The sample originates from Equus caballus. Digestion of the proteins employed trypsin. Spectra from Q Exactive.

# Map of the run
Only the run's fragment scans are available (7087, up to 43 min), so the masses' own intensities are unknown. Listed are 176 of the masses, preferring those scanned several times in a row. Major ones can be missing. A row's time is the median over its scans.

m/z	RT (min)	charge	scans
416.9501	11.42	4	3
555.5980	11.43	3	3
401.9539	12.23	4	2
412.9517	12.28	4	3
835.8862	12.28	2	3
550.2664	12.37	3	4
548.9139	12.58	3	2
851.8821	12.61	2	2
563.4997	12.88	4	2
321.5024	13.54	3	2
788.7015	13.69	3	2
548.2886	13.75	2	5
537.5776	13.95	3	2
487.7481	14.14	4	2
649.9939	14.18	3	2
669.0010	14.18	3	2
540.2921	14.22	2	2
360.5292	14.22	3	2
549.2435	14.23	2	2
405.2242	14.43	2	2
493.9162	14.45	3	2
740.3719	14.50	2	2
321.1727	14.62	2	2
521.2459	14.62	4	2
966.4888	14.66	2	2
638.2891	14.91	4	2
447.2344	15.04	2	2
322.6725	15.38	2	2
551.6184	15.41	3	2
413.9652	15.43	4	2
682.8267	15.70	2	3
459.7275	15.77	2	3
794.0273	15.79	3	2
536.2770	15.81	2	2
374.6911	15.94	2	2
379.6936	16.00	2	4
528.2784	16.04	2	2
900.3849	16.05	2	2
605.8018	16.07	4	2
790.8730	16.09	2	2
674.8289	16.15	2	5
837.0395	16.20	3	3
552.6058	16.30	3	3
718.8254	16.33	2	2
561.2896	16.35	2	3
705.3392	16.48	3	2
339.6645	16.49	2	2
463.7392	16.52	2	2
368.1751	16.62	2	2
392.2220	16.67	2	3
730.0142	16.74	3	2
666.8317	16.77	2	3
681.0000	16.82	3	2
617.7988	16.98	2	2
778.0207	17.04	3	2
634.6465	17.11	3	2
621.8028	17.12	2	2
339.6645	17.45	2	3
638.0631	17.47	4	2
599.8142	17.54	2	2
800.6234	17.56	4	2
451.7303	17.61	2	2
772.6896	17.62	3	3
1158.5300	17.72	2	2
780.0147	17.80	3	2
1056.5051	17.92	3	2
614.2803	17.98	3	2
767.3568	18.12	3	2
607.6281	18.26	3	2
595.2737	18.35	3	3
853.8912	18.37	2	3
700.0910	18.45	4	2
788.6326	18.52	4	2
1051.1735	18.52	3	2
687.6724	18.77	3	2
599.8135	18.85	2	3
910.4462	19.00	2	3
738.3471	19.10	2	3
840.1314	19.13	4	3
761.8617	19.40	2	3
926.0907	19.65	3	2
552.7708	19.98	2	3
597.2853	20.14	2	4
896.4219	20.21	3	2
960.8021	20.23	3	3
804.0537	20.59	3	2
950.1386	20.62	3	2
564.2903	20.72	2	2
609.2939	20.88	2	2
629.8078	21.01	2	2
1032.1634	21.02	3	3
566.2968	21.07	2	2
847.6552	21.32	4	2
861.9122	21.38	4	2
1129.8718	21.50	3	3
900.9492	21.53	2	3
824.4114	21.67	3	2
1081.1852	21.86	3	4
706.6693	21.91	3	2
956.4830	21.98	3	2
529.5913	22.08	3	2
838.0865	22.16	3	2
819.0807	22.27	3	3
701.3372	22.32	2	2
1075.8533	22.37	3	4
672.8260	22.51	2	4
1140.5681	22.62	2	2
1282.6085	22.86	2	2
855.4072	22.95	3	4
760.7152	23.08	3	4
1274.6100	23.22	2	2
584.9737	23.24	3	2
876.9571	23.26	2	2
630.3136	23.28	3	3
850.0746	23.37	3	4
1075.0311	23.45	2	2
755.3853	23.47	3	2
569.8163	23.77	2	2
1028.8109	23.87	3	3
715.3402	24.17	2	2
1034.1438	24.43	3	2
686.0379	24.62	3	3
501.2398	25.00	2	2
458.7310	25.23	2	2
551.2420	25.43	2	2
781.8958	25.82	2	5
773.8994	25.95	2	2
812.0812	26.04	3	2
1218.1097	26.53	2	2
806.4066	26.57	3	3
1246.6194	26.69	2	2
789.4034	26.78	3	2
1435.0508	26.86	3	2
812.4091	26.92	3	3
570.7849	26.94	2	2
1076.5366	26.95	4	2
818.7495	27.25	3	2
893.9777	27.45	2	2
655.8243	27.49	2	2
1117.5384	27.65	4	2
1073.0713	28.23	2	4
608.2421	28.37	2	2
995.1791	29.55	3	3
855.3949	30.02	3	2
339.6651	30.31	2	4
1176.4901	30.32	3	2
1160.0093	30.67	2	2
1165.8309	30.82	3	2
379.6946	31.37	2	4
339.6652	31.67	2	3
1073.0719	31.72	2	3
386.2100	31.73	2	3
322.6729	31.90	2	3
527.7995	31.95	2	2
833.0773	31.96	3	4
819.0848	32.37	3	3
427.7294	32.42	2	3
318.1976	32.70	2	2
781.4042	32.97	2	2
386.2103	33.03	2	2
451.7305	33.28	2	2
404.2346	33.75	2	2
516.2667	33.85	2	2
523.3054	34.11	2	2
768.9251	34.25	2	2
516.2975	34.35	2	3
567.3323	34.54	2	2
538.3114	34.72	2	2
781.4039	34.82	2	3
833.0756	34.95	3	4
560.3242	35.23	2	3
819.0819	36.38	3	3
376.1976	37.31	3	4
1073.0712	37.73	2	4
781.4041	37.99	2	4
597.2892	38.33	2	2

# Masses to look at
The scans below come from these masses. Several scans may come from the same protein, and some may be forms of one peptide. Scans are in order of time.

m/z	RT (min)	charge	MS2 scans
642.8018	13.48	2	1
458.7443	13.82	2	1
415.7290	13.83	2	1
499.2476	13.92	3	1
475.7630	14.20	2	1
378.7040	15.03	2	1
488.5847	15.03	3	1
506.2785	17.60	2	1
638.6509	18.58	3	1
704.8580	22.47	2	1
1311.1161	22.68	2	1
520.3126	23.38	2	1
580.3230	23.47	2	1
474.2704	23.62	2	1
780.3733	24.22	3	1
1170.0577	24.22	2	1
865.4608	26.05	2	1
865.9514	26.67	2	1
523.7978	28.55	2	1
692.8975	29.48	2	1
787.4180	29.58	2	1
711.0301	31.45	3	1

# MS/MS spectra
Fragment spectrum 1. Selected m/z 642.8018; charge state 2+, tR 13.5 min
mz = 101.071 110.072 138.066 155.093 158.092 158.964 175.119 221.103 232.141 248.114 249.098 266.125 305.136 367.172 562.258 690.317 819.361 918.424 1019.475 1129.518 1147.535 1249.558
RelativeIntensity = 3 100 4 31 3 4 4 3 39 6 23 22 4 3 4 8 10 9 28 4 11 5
Identified fragments: y1 (175.119), y2 (232.141), y5 (562.258), y6 (690.317), y7 (819.361), y8 (918.424), y9 (1019.475), y10 (1147.535), b2 (266.125), b3 (367.172), y1-NH3 (158.092), y10-H2O (1129.518), b2-H2O (248.114), b2-NH3 (249.098), immonium Q (101.071), immonium H (110.072)
Candidate sequences: {"HQTVEQNTDGR": 0.99}

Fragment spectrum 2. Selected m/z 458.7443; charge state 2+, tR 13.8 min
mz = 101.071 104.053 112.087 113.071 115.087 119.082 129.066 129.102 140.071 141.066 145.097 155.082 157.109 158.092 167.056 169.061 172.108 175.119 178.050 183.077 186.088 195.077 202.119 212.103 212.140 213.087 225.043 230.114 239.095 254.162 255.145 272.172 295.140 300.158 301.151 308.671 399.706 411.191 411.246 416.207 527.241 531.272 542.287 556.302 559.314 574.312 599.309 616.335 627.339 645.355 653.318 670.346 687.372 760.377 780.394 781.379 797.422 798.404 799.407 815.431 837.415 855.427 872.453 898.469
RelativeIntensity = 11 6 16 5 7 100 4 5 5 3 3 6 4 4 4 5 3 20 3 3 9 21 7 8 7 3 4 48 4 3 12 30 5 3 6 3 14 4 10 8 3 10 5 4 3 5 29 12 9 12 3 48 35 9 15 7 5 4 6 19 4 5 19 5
Identified fragments: y1 (175.119), y2 (272.172), y4 (559.314), y5 (616.335), y5++ (308.671), y6 (687.372), y7 (815.431), b2 (230.114), b3 (301.151), y1-H2O (157.109), y1-NH3 (158.092), y2-H2O (254.162), y2-NH3 (255.145), y3-NH3 (411.246), y4-NH3 (542.287), y5-NH3 (599.309), y5-NH3++ (300.158), y6-NH3 (670.346), y7-NH3 (798.404), y7-NH3++ (399.706), b2-H2O (212.103), b2-NH3 (213.087), a2 (202.119), internal-AG (129.066), internal-AGMR (416.207), immonium Q (101.071), immonium M (104.053), immonium R-NH3 (112.087)
Candidate sequences: {"TQAGMRPR": 0.99}

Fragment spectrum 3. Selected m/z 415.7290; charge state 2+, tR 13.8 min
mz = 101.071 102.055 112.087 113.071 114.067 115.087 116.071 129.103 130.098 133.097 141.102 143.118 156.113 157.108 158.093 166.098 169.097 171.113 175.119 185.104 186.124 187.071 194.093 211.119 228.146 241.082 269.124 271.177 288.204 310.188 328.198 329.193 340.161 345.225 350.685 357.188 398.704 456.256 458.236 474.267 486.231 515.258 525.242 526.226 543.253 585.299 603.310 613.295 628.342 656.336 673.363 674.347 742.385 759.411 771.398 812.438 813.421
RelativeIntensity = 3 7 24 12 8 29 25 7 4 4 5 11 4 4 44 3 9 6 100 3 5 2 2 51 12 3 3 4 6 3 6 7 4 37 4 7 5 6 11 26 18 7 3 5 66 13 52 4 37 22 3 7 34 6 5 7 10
Identified fragments: y1 (175.119), y2 (288.204), y3 (345.225), y4 (474.267), y5 (603.310), y6 (759.411), b2 (228.146), b3 (357.188), b4 (486.231), b5 (543.253), b6 (656.336), y1-H2O (157.108), y1-NH3 (158.093), y2-NH3 (271.177), y3-NH3 (328.198), y4-H2O (456.256), y5-H2O (585.299), y6-NH3 (742.385), b2-NH3 (211.119), b3-NH3 (340.161), b5-H2O (525.242), b5-NH3 (526.226), a3 (329.193), a4 (458.236), a5 (515.258), a6 (628.342), internal-GI-CO (143.118), internal-GI (171.113), internal-EG (187.071), immonium E (102.055), immonium R-NH3 (112.087)
Candidate sequences: {"AREEGIR": 0.90}

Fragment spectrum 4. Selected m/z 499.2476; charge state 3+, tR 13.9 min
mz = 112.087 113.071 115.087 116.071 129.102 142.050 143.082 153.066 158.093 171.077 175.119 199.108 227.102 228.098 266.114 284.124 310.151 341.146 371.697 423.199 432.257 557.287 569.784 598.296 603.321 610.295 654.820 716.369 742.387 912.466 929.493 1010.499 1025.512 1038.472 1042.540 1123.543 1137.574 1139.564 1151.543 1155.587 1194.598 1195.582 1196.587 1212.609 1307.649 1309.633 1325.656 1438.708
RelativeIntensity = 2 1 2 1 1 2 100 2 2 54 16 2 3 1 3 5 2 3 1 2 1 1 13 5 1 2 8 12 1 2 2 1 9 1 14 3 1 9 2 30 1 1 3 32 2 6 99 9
Identified fragments: y1 (175.119), y4 (432.257), y6 (603.321), y7 (716.369), y9 (929.493), y10 (1042.540), y11 (1155.587), y12 (1212.609), y13 (1325.656), y14 (1438.708), b2 (171.077), b3 (284.124), b4 (341.146), y1-NH3 (158.093), y9-NH3 (912.466), y10-NH3 (1025.512), y11-H2O (1137.574), y11-NH3++ (569.784), y12-H2O (1194.598), y12-NH3 (1195.582), y12-NH3++ (598.296), y13-H2O (1307.649), y13-NH3++ (654.820), b2-H2O (153.066), b3-H2O (266.114), a2 (143.082), internal-P[Oxidation]P[Oxidation]-CO (199.108), internal-P[Oxidation]P[Oxidation] (227.102), internal-P[Oxidation]GP[Oxidation]P[Oxidation]GR (610.295), immonium R-NH3 (112.087)
Candidate sequences: {"GP[Oxidation]P[Oxidation]GP[Oxidation]P[Oxidation]GRP[Oxidation]GNSGIR": 0.90}

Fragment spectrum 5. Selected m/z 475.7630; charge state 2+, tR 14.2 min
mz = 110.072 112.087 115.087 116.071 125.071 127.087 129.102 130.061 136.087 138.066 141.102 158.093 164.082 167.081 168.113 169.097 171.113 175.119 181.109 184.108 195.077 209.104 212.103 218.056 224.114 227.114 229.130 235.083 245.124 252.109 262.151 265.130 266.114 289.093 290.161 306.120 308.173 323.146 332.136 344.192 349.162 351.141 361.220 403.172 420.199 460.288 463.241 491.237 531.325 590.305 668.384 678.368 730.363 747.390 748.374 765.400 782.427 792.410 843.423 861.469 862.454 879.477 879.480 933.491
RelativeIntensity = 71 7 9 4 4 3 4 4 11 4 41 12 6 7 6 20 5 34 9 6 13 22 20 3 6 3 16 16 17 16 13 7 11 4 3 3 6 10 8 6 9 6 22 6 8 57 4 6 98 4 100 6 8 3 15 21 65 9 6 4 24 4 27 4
Identified fragments: y1 (175.119), y2 (262.151), y3 (361.220), y4 (460.288), y5 (531.325), y6 (668.384), y7 (782.427), y8 (879.480), b2 (169.097), b4 (420.199), b5 (491.237), b6 (590.305), y1-NH3 (158.093), y2-NH3 (245.124), y3-NH3 (344.192), y7-NH3 (765.400), y8-H2O (861.469), y8-NH3 (862.454), b3-H2O (265.130), b3-NH3 (266.114), b4-NH3 (403.172), a2 (141.102), a5 (463.241), internal-AV (171.113), internal-HA-CO (181.109), internal-PN-CO (184.108), internal-HA (209.104), internal-PN (212.103), internal-NH-CO (224.114), internal-NH (252.109), internal-HAV (308.173), internal-NHA (323.146), internal-PNH (349.162), immonium H (110.072), immonium R-NH3 (112.087)
Candidate sequences: {"APNHAVVSR": 0.99}

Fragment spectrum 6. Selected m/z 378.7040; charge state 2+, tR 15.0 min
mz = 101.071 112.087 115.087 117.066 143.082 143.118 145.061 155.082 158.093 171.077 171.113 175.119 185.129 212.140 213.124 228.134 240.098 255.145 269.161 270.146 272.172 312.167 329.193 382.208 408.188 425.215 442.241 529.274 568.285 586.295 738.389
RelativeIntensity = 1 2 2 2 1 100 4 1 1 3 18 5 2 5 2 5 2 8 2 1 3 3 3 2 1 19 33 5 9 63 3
Identified fragments: y1 (175.119), y2 (272.172), y3 (329.193), y4 (442.241), y5 (529.274), y6 (586.295), b2 (171.113), b3 (228.134), y1-NH3 (158.093), y2-NH3 (255.145), y3-NH3 (312.167), y4-NH3 (425.215), y6-H2O (568.285), a2 (143.118), internal-GS-CO (117.066), internal-P[Oxidation]G-CO (143.082), internal-GS (145.061), internal-GP (155.082), internal-P[Oxidation]G (171.077), immonium R-NH3 (112.087)
Candidate sequences: {"GIGSP[Oxidation]GPR": 0.90}

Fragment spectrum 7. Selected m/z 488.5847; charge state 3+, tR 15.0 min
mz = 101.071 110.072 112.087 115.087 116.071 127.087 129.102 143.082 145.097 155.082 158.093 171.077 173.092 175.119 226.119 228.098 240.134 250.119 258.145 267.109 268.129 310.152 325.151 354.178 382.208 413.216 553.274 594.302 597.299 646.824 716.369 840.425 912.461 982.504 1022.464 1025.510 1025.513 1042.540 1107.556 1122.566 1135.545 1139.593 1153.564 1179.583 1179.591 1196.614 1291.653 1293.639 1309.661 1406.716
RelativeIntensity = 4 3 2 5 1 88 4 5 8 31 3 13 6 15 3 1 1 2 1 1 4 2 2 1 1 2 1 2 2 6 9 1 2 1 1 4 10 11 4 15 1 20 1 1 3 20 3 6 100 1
Against scan 4, the neutral mass is about 31.99 Da lighter. Shared peaks include scan 4's y1, y7 and y10. Shifted by that mass: that scan's y14 to 1406.716.
Identified fragments: y1 (175.119), y7 (716.369), y10 (1042.540), y11 (1139.593), y12 (1196.614), y13 (1309.661), y14 (1406.716), b2 (155.082), b3 (268.129), b4 (325.151), y1-NH3 (158.093), y9-NH3 (912.461), y10-NH3 (1025.513), y11-NH3 (1122.566), y12-NH3 (1179.583), y13-H2O (1291.653), y13-NH3++ (646.824), b3-H2O (250.119), a2 (127.087), a3 (240.134), internal-P[Oxidation]G-CO (143.082), internal-P[Oxidation]G (171.077), internal-SGI (258.145), internal-P[Oxidation]GPP[Oxidation]GR (594.302), immonium R-NH3 (112.087)
Candidate sequences: {"GPP[Oxidation]GPP[Oxidation]GRP[Oxidation]GNSGIR": 0.75}

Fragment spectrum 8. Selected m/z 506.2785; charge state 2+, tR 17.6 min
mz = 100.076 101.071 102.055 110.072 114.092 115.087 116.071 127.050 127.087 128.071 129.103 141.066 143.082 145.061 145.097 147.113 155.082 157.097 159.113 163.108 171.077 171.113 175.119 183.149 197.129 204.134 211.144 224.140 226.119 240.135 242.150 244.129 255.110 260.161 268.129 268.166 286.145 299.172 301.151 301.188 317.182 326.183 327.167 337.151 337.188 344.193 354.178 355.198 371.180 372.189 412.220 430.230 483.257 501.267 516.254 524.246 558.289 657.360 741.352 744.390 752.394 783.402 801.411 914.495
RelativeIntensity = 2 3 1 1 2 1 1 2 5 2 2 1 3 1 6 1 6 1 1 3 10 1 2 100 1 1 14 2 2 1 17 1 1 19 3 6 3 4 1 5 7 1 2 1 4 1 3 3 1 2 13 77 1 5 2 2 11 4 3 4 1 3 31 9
Identified fragments: y1 (147.113), y5 (501.267), y6 (558.289), y7 (657.360), y8 (744.390), y9 (801.411), b2 (211.144), b3 (268.166), b4 (355.198), y1-H2O (129.103), y5-H2O (483.257), y9-H2O (783.402), b4-H2O (337.188), a2 (183.149), internal-GS-H2O (127.050), internal-PG-CO (127.087), internal-GS (145.061), internal-PG (155.082), internal-VG (157.097), internal-PGA (226.119), internal-GSV (244.129), internal-GSVG (301.151), immonium E (102.055)
Candidate sequences: {"LPGSVGEPGAK": 0.98}

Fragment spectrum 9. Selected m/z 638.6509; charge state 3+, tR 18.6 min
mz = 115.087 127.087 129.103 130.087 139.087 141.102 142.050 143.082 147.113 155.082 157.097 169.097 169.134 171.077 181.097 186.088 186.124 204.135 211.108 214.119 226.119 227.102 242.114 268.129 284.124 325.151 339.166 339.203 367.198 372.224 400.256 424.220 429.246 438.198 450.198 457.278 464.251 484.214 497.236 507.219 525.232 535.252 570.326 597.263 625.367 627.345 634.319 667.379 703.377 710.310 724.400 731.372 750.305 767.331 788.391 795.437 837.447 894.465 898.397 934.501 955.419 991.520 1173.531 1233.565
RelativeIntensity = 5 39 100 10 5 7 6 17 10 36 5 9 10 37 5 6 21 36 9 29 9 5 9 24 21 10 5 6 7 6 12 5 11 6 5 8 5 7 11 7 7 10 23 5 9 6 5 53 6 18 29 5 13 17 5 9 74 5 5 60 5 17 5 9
Identified fragments: no ion series assigned
Candidate sequences: not identified

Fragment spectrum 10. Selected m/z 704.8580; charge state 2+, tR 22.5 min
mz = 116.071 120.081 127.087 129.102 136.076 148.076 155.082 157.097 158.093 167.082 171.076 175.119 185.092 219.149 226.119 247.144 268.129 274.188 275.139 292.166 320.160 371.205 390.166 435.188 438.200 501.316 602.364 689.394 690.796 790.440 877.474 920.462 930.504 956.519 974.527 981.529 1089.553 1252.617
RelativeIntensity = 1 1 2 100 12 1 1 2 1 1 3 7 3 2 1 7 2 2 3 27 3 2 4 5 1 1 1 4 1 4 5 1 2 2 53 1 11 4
Identified fragments: y1 (175.119), y2 (274.188), y4 (501.316), y5 (602.364), y6 (689.394), y7 (790.440), y8 (877.474), y9 (974.527), y10 (1089.553), y11 (1252.617), b1 (157.097), b2 (320.160), b3 (435.188), y1-NH3 (158.093), y3-NH3 (371.205), y9-H2O (956.519), a1 (129.102), a2 (292.166), internal-PS-H2O (167.082), internal-PS (185.092), immonium Y (136.076)
Candidate sequences: {"[Carbamidomethyl]-VYDPSTSTLNVR": 0.90}

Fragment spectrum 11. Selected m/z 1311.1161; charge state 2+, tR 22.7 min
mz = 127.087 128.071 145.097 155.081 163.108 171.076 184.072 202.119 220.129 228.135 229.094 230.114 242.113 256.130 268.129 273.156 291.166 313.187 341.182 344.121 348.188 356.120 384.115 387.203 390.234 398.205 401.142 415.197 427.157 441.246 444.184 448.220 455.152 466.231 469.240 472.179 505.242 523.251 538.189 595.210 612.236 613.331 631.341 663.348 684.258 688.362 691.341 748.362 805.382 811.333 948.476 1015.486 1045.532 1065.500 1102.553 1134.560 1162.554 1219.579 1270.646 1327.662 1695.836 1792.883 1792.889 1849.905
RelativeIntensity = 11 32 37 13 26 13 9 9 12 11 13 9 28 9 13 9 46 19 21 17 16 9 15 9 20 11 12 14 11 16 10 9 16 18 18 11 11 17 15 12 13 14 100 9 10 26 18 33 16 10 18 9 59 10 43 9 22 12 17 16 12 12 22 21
Identified fragments: no ion series assigned
Candidate sequences: no peptide assigned

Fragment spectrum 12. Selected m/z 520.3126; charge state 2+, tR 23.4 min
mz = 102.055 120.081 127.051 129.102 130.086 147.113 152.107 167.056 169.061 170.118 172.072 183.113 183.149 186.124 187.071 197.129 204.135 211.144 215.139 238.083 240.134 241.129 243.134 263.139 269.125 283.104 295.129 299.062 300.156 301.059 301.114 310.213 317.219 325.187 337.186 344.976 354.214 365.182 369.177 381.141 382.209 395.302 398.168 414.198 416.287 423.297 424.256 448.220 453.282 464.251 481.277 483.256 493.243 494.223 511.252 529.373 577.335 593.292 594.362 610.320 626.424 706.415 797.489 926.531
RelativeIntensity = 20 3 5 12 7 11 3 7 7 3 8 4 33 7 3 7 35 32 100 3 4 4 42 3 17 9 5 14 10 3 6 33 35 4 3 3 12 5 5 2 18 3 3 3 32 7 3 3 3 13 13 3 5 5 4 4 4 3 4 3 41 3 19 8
Identified fragments: y1 (147.113), y2 (204.135), y3 (317.219), y4 (416.287), y5 (529.373), y6 (626.424), y8 (797.489), y9 (926.531), b2 (243.134), b3 (300.156), b4 (414.198), b5 (511.252), y1-H2O (129.102), y1-NH3 (130.086), y2-H2O (186.124), b5-H2O (493.243), b5-NH3 (494.223), a2 (215.139), a5 (483.256), internal-EG-H2O (169.061), internal-GN (172.072), internal-PI-CO (183.149), internal-EG (187.071), internal-PI (211.144), internal-GNP (269.125), internal-EGN-H2O (283.104), internal-EGN (301.114), internal-PIV (310.213), internal-NPI (325.187), internal-GNPI (382.209), internal-EGNP (398.168), internal-PIVL (423.297), internal-NPIV (424.256), immonium E (102.055)
Candidate sequences: {"LEGNPIVLGK": 0.99}

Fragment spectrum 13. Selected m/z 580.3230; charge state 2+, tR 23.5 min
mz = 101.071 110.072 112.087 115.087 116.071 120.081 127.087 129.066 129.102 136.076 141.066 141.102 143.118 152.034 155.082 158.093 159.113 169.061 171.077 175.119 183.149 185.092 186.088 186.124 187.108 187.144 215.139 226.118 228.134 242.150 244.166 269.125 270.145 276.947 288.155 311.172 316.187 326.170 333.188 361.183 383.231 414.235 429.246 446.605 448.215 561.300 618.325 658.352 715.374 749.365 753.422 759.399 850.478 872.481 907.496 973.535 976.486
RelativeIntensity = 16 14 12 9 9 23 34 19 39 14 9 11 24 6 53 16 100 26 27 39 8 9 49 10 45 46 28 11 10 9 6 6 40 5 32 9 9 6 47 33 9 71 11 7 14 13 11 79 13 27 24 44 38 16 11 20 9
Identified fragments: y1 (175.119), y3 (333.188), y4 (448.215), y5 (561.300), y6 (658.352), y7 (759.399), y8 (872.481), y9 (973.535), b2 (187.108), b3 (288.155), y1-NH3 (158.093), b3-H2O (270.145), b4-H2O (383.231), a2 (159.113), internal-TIT (316.187), internal-PLD (326.170), immonium R-NH3 (112.087)
Candidate sequences: {"SVTITPLDTGR": 0.99}

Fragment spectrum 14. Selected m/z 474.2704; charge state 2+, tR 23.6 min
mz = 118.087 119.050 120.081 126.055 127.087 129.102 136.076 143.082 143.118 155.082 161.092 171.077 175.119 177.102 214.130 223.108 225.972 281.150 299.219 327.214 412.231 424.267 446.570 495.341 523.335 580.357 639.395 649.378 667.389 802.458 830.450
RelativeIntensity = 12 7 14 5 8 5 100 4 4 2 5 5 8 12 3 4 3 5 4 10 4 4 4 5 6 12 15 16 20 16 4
Identified fragments: y1 (118.087), y2 (281.150), b1 (214.130), b2 (327.214), b3 (424.267), b4 (523.335), b5 (580.357), b6 (667.389), b7 (830.450), b6-H2O (649.378), a2 (299.219), a4 (495.341), a6 (639.395), a7 (802.458), immonium Y (136.076)
Candidate sequences: {"[Carbamidomethyl]-RLPVGSYV": 0.85}

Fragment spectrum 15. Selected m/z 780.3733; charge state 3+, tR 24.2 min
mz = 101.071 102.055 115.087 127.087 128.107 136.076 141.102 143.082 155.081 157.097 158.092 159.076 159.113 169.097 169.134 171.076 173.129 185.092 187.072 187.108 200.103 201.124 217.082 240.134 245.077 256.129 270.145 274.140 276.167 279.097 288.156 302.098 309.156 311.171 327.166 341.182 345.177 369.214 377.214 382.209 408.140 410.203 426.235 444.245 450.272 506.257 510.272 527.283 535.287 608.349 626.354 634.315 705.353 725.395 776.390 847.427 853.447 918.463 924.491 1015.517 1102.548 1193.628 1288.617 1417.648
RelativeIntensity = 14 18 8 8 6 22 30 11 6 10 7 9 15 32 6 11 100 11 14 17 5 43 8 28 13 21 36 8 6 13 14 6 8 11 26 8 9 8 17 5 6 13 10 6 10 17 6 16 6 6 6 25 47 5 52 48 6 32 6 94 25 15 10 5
Identified fragments: y2 (276.167), y3 (377.214), y4 (506.257), y5 (634.315), y6 (705.353), y7 (776.390), y8 (847.427), y9 (918.463), y10 (1015.517), y11 (1102.548), y13 (1288.617), y14 (1417.648), b2 (201.124), b3 (288.156), y1-NH3 (158.092), b3-H2O (270.145), b4-H2O (369.214), b6-H2O (527.283), b7-H2O (626.354), a2 (173.129), internal-AA-CO (115.087), internal-PA-CO (141.102), internal-AA (143.082), internal-SP-CO (157.097), internal-SA (159.076), internal-VS-CO (159.113), internal-PA (169.097), internal-SP (185.092), internal-EG (187.072), internal-VS (187.108), internal-AQ (200.103), internal-ES (217.082), internal-PAA (240.134), internal-DE (245.077), internal-SPA (256.129), internal-SVS (274.140), internal-YD (279.097), internal-DEG (302.098), internal-PAAA (311.171), internal-SPAA (327.166), internal-SVSA (345.177), internal-PAAAA (382.209), internal-YDE (408.140), immonium Q (101.071), immonium E (102.055), immonium Y (136.076)
Candidate sequences: {"TVSVSAVYDEGESPAAAAQETTR": 0.99}

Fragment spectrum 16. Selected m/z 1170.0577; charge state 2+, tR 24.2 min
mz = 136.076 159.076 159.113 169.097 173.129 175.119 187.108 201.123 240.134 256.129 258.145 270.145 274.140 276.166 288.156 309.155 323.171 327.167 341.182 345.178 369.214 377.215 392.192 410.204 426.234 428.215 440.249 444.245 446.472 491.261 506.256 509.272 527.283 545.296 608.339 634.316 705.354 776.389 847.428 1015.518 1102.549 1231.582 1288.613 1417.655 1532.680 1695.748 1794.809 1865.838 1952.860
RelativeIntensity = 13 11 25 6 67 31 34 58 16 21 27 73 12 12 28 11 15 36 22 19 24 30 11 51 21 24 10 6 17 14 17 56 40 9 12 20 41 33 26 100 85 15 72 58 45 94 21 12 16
The same neutral mass as scan 15, at another charge and at about the same time. Shared peaks include scan 15's y5, y6, y7, y8, y10, y11, y13 and y14.
Identified fragments: y1 (175.119), y2 (276.166), y3 (377.215), y4 (506.256), y5 (634.316), y6 (705.354), y7 (776.389), y8 (847.428), y10 (1015.518), y11 (1102.549), y12 (1231.582), y13 (1288.613), y14 (1417.655), y15 (1532.680), y16 (1695.748), y17 (1794.809), y18 (1865.838), b2 (201.123), b3 (288.156), b6 (545.296), b3-H2O (270.145), b4-H2O (369.214), b6-H2O (527.283), a2 (173.129), internal-SA (159.076), internal-VS-CO (159.113), internal-PA (169.097), internal-VS (187.108), internal-PAA (240.134), internal-SPA (256.129), internal-VSA (258.145), internal-SVS (274.140), internal-SPAA (327.167), internal-SVSA (345.178), immonium Y (136.076)
Candidate sequences: {"TVSVSAVYDEGESPAAAAQETTR": 0.99}

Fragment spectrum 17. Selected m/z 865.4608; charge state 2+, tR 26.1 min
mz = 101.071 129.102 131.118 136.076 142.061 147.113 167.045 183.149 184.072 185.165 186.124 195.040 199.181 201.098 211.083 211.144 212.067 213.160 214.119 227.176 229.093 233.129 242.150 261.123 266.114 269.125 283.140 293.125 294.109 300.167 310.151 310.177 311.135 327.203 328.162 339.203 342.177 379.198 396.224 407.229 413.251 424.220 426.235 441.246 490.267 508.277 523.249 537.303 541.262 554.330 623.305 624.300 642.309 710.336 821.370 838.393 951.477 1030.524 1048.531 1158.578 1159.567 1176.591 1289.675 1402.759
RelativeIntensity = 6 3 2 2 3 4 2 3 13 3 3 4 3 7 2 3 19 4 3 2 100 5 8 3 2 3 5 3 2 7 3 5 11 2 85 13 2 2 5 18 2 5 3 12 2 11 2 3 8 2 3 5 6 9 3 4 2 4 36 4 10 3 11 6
Identified fragments: y1 (147.113), y2 (310.177), y3 (407.229), y4 (508.277), y5 (623.305), y6 (710.336), y7 (838.393), y8 (951.477), y9 (1048.531), y10 (1176.591), y11 (1289.675), y12 (1402.759), b2 (229.093), b3 (328.162), b4 (441.246), b5 (554.330), y1-H2O (129.102), y4-H2O (490.267), y7-NH3 (821.370), y9-H2O (1030.524), y10-H2O (1158.578), y10-NH3 (1159.567), b2-H2O (211.083), b2-NH3 (212.067), b3-H2O (310.151), b3-NH3 (311.135), b4-NH3 (424.220), b5-NH3 (537.303), a2 (201.098), a3 (300.167), a4 (413.251), internal-PL-CO (183.149), internal-VI-CO (185.165), internal-NV-CO (186.124), internal-IL-CO (199.181), internal-PL (211.144), internal-VI (213.160), internal-NV (214.119), internal-IL (227.176), internal-PY-CO (233.129), internal-LQ (242.150), internal-PY (261.123), internal-NVI (327.203), internal-LQP (339.203), internal-PLQS (426.235), internal-PLQSD (541.262), internal-PLQSDT (642.309), immonium Q (101.071), immonium Y (136.076)
Candidate sequences: {"NNVILQPLQSDTPYK": 0.99}

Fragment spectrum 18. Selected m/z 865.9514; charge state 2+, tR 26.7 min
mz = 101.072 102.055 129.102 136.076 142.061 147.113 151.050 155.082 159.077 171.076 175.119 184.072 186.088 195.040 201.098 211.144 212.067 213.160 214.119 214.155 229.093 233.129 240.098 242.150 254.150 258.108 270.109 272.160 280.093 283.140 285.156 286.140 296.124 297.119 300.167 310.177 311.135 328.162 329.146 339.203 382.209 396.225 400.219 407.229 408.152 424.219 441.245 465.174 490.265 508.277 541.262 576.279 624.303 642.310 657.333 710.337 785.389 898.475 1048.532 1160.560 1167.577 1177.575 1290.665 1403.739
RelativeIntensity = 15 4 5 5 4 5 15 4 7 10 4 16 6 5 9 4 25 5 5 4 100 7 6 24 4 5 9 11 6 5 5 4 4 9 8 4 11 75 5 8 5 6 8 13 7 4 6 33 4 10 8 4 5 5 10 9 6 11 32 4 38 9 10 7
Against scan 17, the neutral mass is about 0.98 Da heavier. The peaks in common include that scan's b3, b4, y1, y2, y3, y4, y6 and y9. Shifted by that mass: that scan's y10 to 1177.575, y11 to 1290.665, y12 to 1403.739.
Identified fragments: y1 (147.113), y2 (310.177), y3 (407.229), y4 (508.277), y6 (710.337), y9 (1048.532), y10 (1177.575), y11 (1290.665), y12 (1403.739), b2 (229.093), b3 (328.162), b4 (441.245), y1-H2O (129.102), y4-H2O (490.265), b2-NH3 (212.067), b3-NH3 (311.135), b4-NH3 (424.219), a2 (201.098), a3 (300.167), internal-PL (211.144), internal-VI (213.160), internal-NV (214.119), internal-LQ-CO (214.155), internal-LQ (242.150), internal-PLQ (339.203), internal-PLQSD (541.262), internal-PLQSDT (642.310), immonium Q (101.072), immonium Y (136.076)
Candidate sequences: {"NNVILQ[Deamidated]PLQSDTPYK": 0.98}

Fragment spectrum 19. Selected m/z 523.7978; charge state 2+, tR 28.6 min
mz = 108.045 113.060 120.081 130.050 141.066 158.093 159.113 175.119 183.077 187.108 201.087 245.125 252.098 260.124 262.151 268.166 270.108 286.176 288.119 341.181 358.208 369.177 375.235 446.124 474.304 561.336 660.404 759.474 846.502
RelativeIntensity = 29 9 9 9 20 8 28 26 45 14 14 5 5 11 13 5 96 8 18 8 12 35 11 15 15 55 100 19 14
Identified fragments: y1 (175.119), y3 (375.235), y4 (474.304), y5 (561.336), y6 (660.404), y1-NH3 (158.093), y3-NH3 (358.208), b3-H2O (369.177), internal-VS-CO (159.113), internal-VS (187.108), internal-VSV-H2O (268.166), internal-VSV (286.176)
Candidate sequences: {"EKEVSVSLR": 0.98}

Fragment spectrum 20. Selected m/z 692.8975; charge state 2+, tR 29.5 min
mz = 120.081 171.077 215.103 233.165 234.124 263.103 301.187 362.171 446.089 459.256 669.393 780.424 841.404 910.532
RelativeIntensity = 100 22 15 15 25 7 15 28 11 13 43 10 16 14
Identified fragments: y3 (301.187), y5 (459.256), y7 (669.393), y9 (910.532), b2 (215.103), b3 (362.171), y8-NH3 (780.424), internal-DF (263.103), immonium F (120.081)
Candidate sequences: {"VDFILQPLGTGPK": 0.99}

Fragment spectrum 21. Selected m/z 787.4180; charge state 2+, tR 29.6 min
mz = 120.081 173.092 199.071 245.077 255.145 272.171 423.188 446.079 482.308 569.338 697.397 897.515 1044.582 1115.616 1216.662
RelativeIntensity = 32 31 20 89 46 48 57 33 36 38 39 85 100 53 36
Identified fragments: y2 (272.171), y4 (482.308), y5 (569.338), y6 (697.397), y8 (897.515), y9 (1044.582), y10 (1115.616), y11 (1216.662), b2 (245.077), y2-NH3 (255.145), internal-TA (173.092), immonium F (120.081)
Candidate sequences: {"EDLTAFSLQSPLPR": 0.99}

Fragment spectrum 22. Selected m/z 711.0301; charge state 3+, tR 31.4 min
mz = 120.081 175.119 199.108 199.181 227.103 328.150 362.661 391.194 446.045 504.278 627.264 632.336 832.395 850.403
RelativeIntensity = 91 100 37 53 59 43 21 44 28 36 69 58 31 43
Identified fragments: y1 (175.119), y3 (391.194), y4 (504.278), y5 (632.336), a2 (199.181), immonium F (120.081)
Candidate sequences: {"LLP[Oxidation]ETP[Oxidation]SDPFAIWQITDR": 0.05, "LLP[Oxidation]ETPSDP[Oxidation]FAIWQITDR": 0.05, "LLPETP[Oxidation]SDP[Oxidation]FAIWQITDR": 0.05, "LLPETPSDP[Oxidation]FAIW[Oxidation]QITDR": 0.05}
The peaks do not settle the modification site.

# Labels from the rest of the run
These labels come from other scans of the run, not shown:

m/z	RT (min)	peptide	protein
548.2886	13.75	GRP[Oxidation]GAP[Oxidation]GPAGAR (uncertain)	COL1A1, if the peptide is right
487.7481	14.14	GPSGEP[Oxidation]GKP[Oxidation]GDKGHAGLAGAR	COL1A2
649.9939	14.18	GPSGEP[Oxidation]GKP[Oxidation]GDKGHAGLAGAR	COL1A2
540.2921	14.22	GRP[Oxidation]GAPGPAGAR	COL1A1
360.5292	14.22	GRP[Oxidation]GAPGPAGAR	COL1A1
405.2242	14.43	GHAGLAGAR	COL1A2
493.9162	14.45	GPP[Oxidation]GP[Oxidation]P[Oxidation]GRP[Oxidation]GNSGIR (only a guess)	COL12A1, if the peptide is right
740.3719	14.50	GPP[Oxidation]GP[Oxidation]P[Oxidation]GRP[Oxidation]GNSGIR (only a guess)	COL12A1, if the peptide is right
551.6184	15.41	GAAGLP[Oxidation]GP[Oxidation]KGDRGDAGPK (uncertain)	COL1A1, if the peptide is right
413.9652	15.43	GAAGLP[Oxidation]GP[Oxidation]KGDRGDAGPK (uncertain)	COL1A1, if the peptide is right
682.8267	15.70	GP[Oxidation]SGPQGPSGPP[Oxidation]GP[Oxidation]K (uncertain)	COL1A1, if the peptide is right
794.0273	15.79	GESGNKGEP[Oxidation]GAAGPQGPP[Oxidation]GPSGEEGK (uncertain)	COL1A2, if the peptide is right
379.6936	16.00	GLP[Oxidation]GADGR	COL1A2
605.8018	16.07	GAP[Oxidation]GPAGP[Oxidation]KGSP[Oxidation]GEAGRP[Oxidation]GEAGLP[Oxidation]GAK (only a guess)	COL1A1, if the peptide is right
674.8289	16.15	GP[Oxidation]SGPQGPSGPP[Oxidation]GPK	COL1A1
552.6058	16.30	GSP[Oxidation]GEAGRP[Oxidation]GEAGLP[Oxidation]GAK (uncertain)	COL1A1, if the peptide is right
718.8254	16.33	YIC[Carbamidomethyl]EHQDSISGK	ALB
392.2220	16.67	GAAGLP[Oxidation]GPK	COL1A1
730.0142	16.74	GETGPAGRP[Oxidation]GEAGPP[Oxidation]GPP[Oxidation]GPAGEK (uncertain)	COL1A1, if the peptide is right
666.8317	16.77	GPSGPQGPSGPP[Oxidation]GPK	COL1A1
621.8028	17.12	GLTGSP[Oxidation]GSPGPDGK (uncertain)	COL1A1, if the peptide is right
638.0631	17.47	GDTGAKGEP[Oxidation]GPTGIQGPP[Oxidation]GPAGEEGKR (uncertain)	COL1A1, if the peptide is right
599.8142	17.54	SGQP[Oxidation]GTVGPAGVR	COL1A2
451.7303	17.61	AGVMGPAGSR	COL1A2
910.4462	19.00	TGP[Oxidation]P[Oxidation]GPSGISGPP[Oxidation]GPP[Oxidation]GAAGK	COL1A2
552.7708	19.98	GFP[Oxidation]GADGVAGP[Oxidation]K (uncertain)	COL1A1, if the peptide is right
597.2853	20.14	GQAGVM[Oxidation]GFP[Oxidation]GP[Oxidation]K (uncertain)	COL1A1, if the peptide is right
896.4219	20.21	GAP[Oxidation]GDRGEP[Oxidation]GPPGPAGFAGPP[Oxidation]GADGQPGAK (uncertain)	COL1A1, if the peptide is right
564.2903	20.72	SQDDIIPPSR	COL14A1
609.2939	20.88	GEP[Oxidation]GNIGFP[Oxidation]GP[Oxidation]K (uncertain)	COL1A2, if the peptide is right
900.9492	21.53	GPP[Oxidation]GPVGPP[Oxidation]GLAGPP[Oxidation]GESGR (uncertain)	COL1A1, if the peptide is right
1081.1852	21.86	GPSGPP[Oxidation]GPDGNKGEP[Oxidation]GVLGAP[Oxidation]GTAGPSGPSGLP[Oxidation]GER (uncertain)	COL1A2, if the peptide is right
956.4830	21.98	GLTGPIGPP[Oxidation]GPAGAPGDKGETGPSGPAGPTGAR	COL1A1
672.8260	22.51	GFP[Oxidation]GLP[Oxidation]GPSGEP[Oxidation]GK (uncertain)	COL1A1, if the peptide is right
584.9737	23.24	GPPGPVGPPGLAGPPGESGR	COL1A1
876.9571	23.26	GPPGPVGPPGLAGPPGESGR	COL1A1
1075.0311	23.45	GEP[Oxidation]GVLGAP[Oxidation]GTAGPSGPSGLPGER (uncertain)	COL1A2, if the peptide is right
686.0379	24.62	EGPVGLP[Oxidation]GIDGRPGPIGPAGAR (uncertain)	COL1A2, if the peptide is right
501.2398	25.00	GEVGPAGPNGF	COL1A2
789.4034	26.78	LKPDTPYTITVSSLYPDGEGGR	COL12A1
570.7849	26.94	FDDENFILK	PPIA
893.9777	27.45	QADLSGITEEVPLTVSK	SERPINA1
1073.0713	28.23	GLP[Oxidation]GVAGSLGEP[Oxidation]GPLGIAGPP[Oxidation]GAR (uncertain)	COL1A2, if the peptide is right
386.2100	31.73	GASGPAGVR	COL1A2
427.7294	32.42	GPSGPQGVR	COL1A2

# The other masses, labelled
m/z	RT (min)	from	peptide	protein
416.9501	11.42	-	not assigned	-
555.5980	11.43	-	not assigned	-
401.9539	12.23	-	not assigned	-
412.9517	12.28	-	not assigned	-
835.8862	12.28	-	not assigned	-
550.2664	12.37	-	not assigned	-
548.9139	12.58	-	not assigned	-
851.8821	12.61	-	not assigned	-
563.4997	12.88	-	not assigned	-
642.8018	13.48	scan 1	HQTVEQNTDGR	TF
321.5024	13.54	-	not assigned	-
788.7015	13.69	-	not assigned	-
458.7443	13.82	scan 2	TQAGMRPR	COL12A1
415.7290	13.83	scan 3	AREEGIR	-
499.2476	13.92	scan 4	GP[Oxidation]P[Oxidation]GP[Oxidation]P[Oxidation]GRP[Oxidation]GNSGIR	COL12A1
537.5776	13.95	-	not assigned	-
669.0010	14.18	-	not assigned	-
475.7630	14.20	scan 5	APNHAVVSR	TF
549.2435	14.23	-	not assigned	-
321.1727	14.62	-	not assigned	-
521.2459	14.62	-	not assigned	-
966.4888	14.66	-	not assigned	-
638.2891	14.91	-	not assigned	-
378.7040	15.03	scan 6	GIGSP[Oxidation]GPR	COL12A1
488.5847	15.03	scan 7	GPP[Oxidation]GPP[Oxidation]GRP[Oxidation]GNSGIR (uncertain)	COL12A1, if the peptide is right
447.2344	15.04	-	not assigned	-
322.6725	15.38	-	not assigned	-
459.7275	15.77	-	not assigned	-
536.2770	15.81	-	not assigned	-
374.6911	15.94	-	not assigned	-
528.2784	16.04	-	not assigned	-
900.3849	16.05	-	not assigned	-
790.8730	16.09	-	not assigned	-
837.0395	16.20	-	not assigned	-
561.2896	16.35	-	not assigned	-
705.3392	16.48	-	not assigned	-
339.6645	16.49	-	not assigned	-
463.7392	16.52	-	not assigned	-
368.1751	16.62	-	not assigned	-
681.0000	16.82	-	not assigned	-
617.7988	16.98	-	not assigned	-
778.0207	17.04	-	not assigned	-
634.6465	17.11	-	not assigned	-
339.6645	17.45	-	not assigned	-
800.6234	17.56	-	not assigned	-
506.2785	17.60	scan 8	LPGSVGEPGAK	COL17A1
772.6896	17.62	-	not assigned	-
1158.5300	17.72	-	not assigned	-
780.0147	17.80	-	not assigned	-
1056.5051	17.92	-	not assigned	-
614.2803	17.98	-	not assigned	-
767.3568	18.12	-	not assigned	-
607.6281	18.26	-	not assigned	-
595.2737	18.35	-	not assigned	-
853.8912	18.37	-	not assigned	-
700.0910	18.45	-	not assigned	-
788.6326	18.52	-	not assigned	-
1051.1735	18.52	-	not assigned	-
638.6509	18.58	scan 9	not assigned	-
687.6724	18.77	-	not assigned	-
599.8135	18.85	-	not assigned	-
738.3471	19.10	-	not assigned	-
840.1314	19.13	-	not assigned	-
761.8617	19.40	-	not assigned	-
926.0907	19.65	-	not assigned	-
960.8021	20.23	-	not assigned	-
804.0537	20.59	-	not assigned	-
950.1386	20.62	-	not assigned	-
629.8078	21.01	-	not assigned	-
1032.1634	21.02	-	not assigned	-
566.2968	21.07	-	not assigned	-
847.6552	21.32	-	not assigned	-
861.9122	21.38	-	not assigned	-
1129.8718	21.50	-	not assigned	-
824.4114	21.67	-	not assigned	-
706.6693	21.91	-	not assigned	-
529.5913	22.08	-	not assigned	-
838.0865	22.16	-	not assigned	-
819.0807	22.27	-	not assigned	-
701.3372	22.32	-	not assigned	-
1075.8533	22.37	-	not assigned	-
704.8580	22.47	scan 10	[Carbamidomethyl]-VYDPSTSTLNVR	COL12A1
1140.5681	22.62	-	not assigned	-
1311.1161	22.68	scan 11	not assigned	-
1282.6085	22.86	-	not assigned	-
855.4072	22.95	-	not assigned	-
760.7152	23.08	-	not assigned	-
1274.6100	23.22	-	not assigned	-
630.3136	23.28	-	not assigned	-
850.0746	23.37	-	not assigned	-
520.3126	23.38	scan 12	LEGNPIVLGK	OGN
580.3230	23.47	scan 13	SVTITPLDTGR	TNXB
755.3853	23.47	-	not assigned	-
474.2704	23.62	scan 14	[Carbamidomethyl]-RLPVGSYV	OGN
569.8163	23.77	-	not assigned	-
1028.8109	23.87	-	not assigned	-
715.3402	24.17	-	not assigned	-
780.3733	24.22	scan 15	TVSVSAVYDEGESPAAAAQETTR	a variant or close relative of COL12A1
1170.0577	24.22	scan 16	TVSVSAVYDEGESPAAAAQETTR	a variant or close relative of COL12A1
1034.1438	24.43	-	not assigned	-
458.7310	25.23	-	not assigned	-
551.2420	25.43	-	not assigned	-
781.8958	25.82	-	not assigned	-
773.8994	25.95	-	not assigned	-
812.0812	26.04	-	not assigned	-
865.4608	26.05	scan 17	NNVILQPLQSDTPYK	COL12A1
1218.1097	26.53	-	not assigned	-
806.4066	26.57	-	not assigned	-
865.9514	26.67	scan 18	NNVILQ[Deamidated]PLQSDTPYK	COL12A1
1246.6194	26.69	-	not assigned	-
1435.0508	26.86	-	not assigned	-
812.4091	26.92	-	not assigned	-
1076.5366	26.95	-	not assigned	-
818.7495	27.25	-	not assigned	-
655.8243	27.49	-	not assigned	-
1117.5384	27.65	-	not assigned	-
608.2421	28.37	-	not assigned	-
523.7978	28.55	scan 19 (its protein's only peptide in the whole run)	EKEVSVSLR	FAT2 (rests on one peptide)
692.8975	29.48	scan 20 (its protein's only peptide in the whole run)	VDFILQPLGTGPK	CPZ (rests on one peptide)
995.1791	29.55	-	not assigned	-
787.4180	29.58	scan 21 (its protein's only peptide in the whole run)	EDLTAFSLQSPLPR	AOC2 (rests on one peptide)
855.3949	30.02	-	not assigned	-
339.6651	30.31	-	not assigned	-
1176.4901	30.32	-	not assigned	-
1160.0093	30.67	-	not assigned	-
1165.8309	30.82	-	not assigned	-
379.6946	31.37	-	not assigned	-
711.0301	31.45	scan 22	LLP[Oxidation]ETP[Oxidation]SDPFAIWQITDR (only a guess)	COL12A1, if the peptide is right
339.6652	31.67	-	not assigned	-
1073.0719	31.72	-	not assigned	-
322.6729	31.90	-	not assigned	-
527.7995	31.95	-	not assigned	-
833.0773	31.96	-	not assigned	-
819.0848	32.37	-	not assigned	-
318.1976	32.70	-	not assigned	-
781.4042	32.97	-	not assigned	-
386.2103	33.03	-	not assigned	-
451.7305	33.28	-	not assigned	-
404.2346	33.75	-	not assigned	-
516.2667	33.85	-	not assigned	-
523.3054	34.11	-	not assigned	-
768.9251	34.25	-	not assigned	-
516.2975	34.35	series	likely an ethoxylated polymer, in a series 44.026 Da apart in neutral mass	-
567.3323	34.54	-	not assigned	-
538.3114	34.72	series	likely an ethoxylated polymer, in a series 44.026 Da apart in neutral mass	-
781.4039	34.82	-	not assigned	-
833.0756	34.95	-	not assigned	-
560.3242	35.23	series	likely an ethoxylated polymer, in a series 44.026 Da apart in neutral mass	-
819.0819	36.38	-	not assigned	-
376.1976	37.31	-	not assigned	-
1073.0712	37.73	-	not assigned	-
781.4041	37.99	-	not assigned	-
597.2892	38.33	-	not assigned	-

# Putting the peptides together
- Scans 1 and 5: 2 peptides of Serotransferrin (TF, P27425). These scans cover residues 562-572 and 609-617 of its 706 residues.
- Scans 2, 4, 6, 10, 15, 16, 17 and 18: 6 peptides of Collagen alpha-1(XII) chain (COL12A1, A0A3Q2HPX3) or of its close relatives. Scans 7 and 22 may belong here too.
- Scans 12 and 14: 2 peptides of Mimecan (OGN, F6PVJ6). These scans cover residues 290-299 and 309-316 of its 316 residues.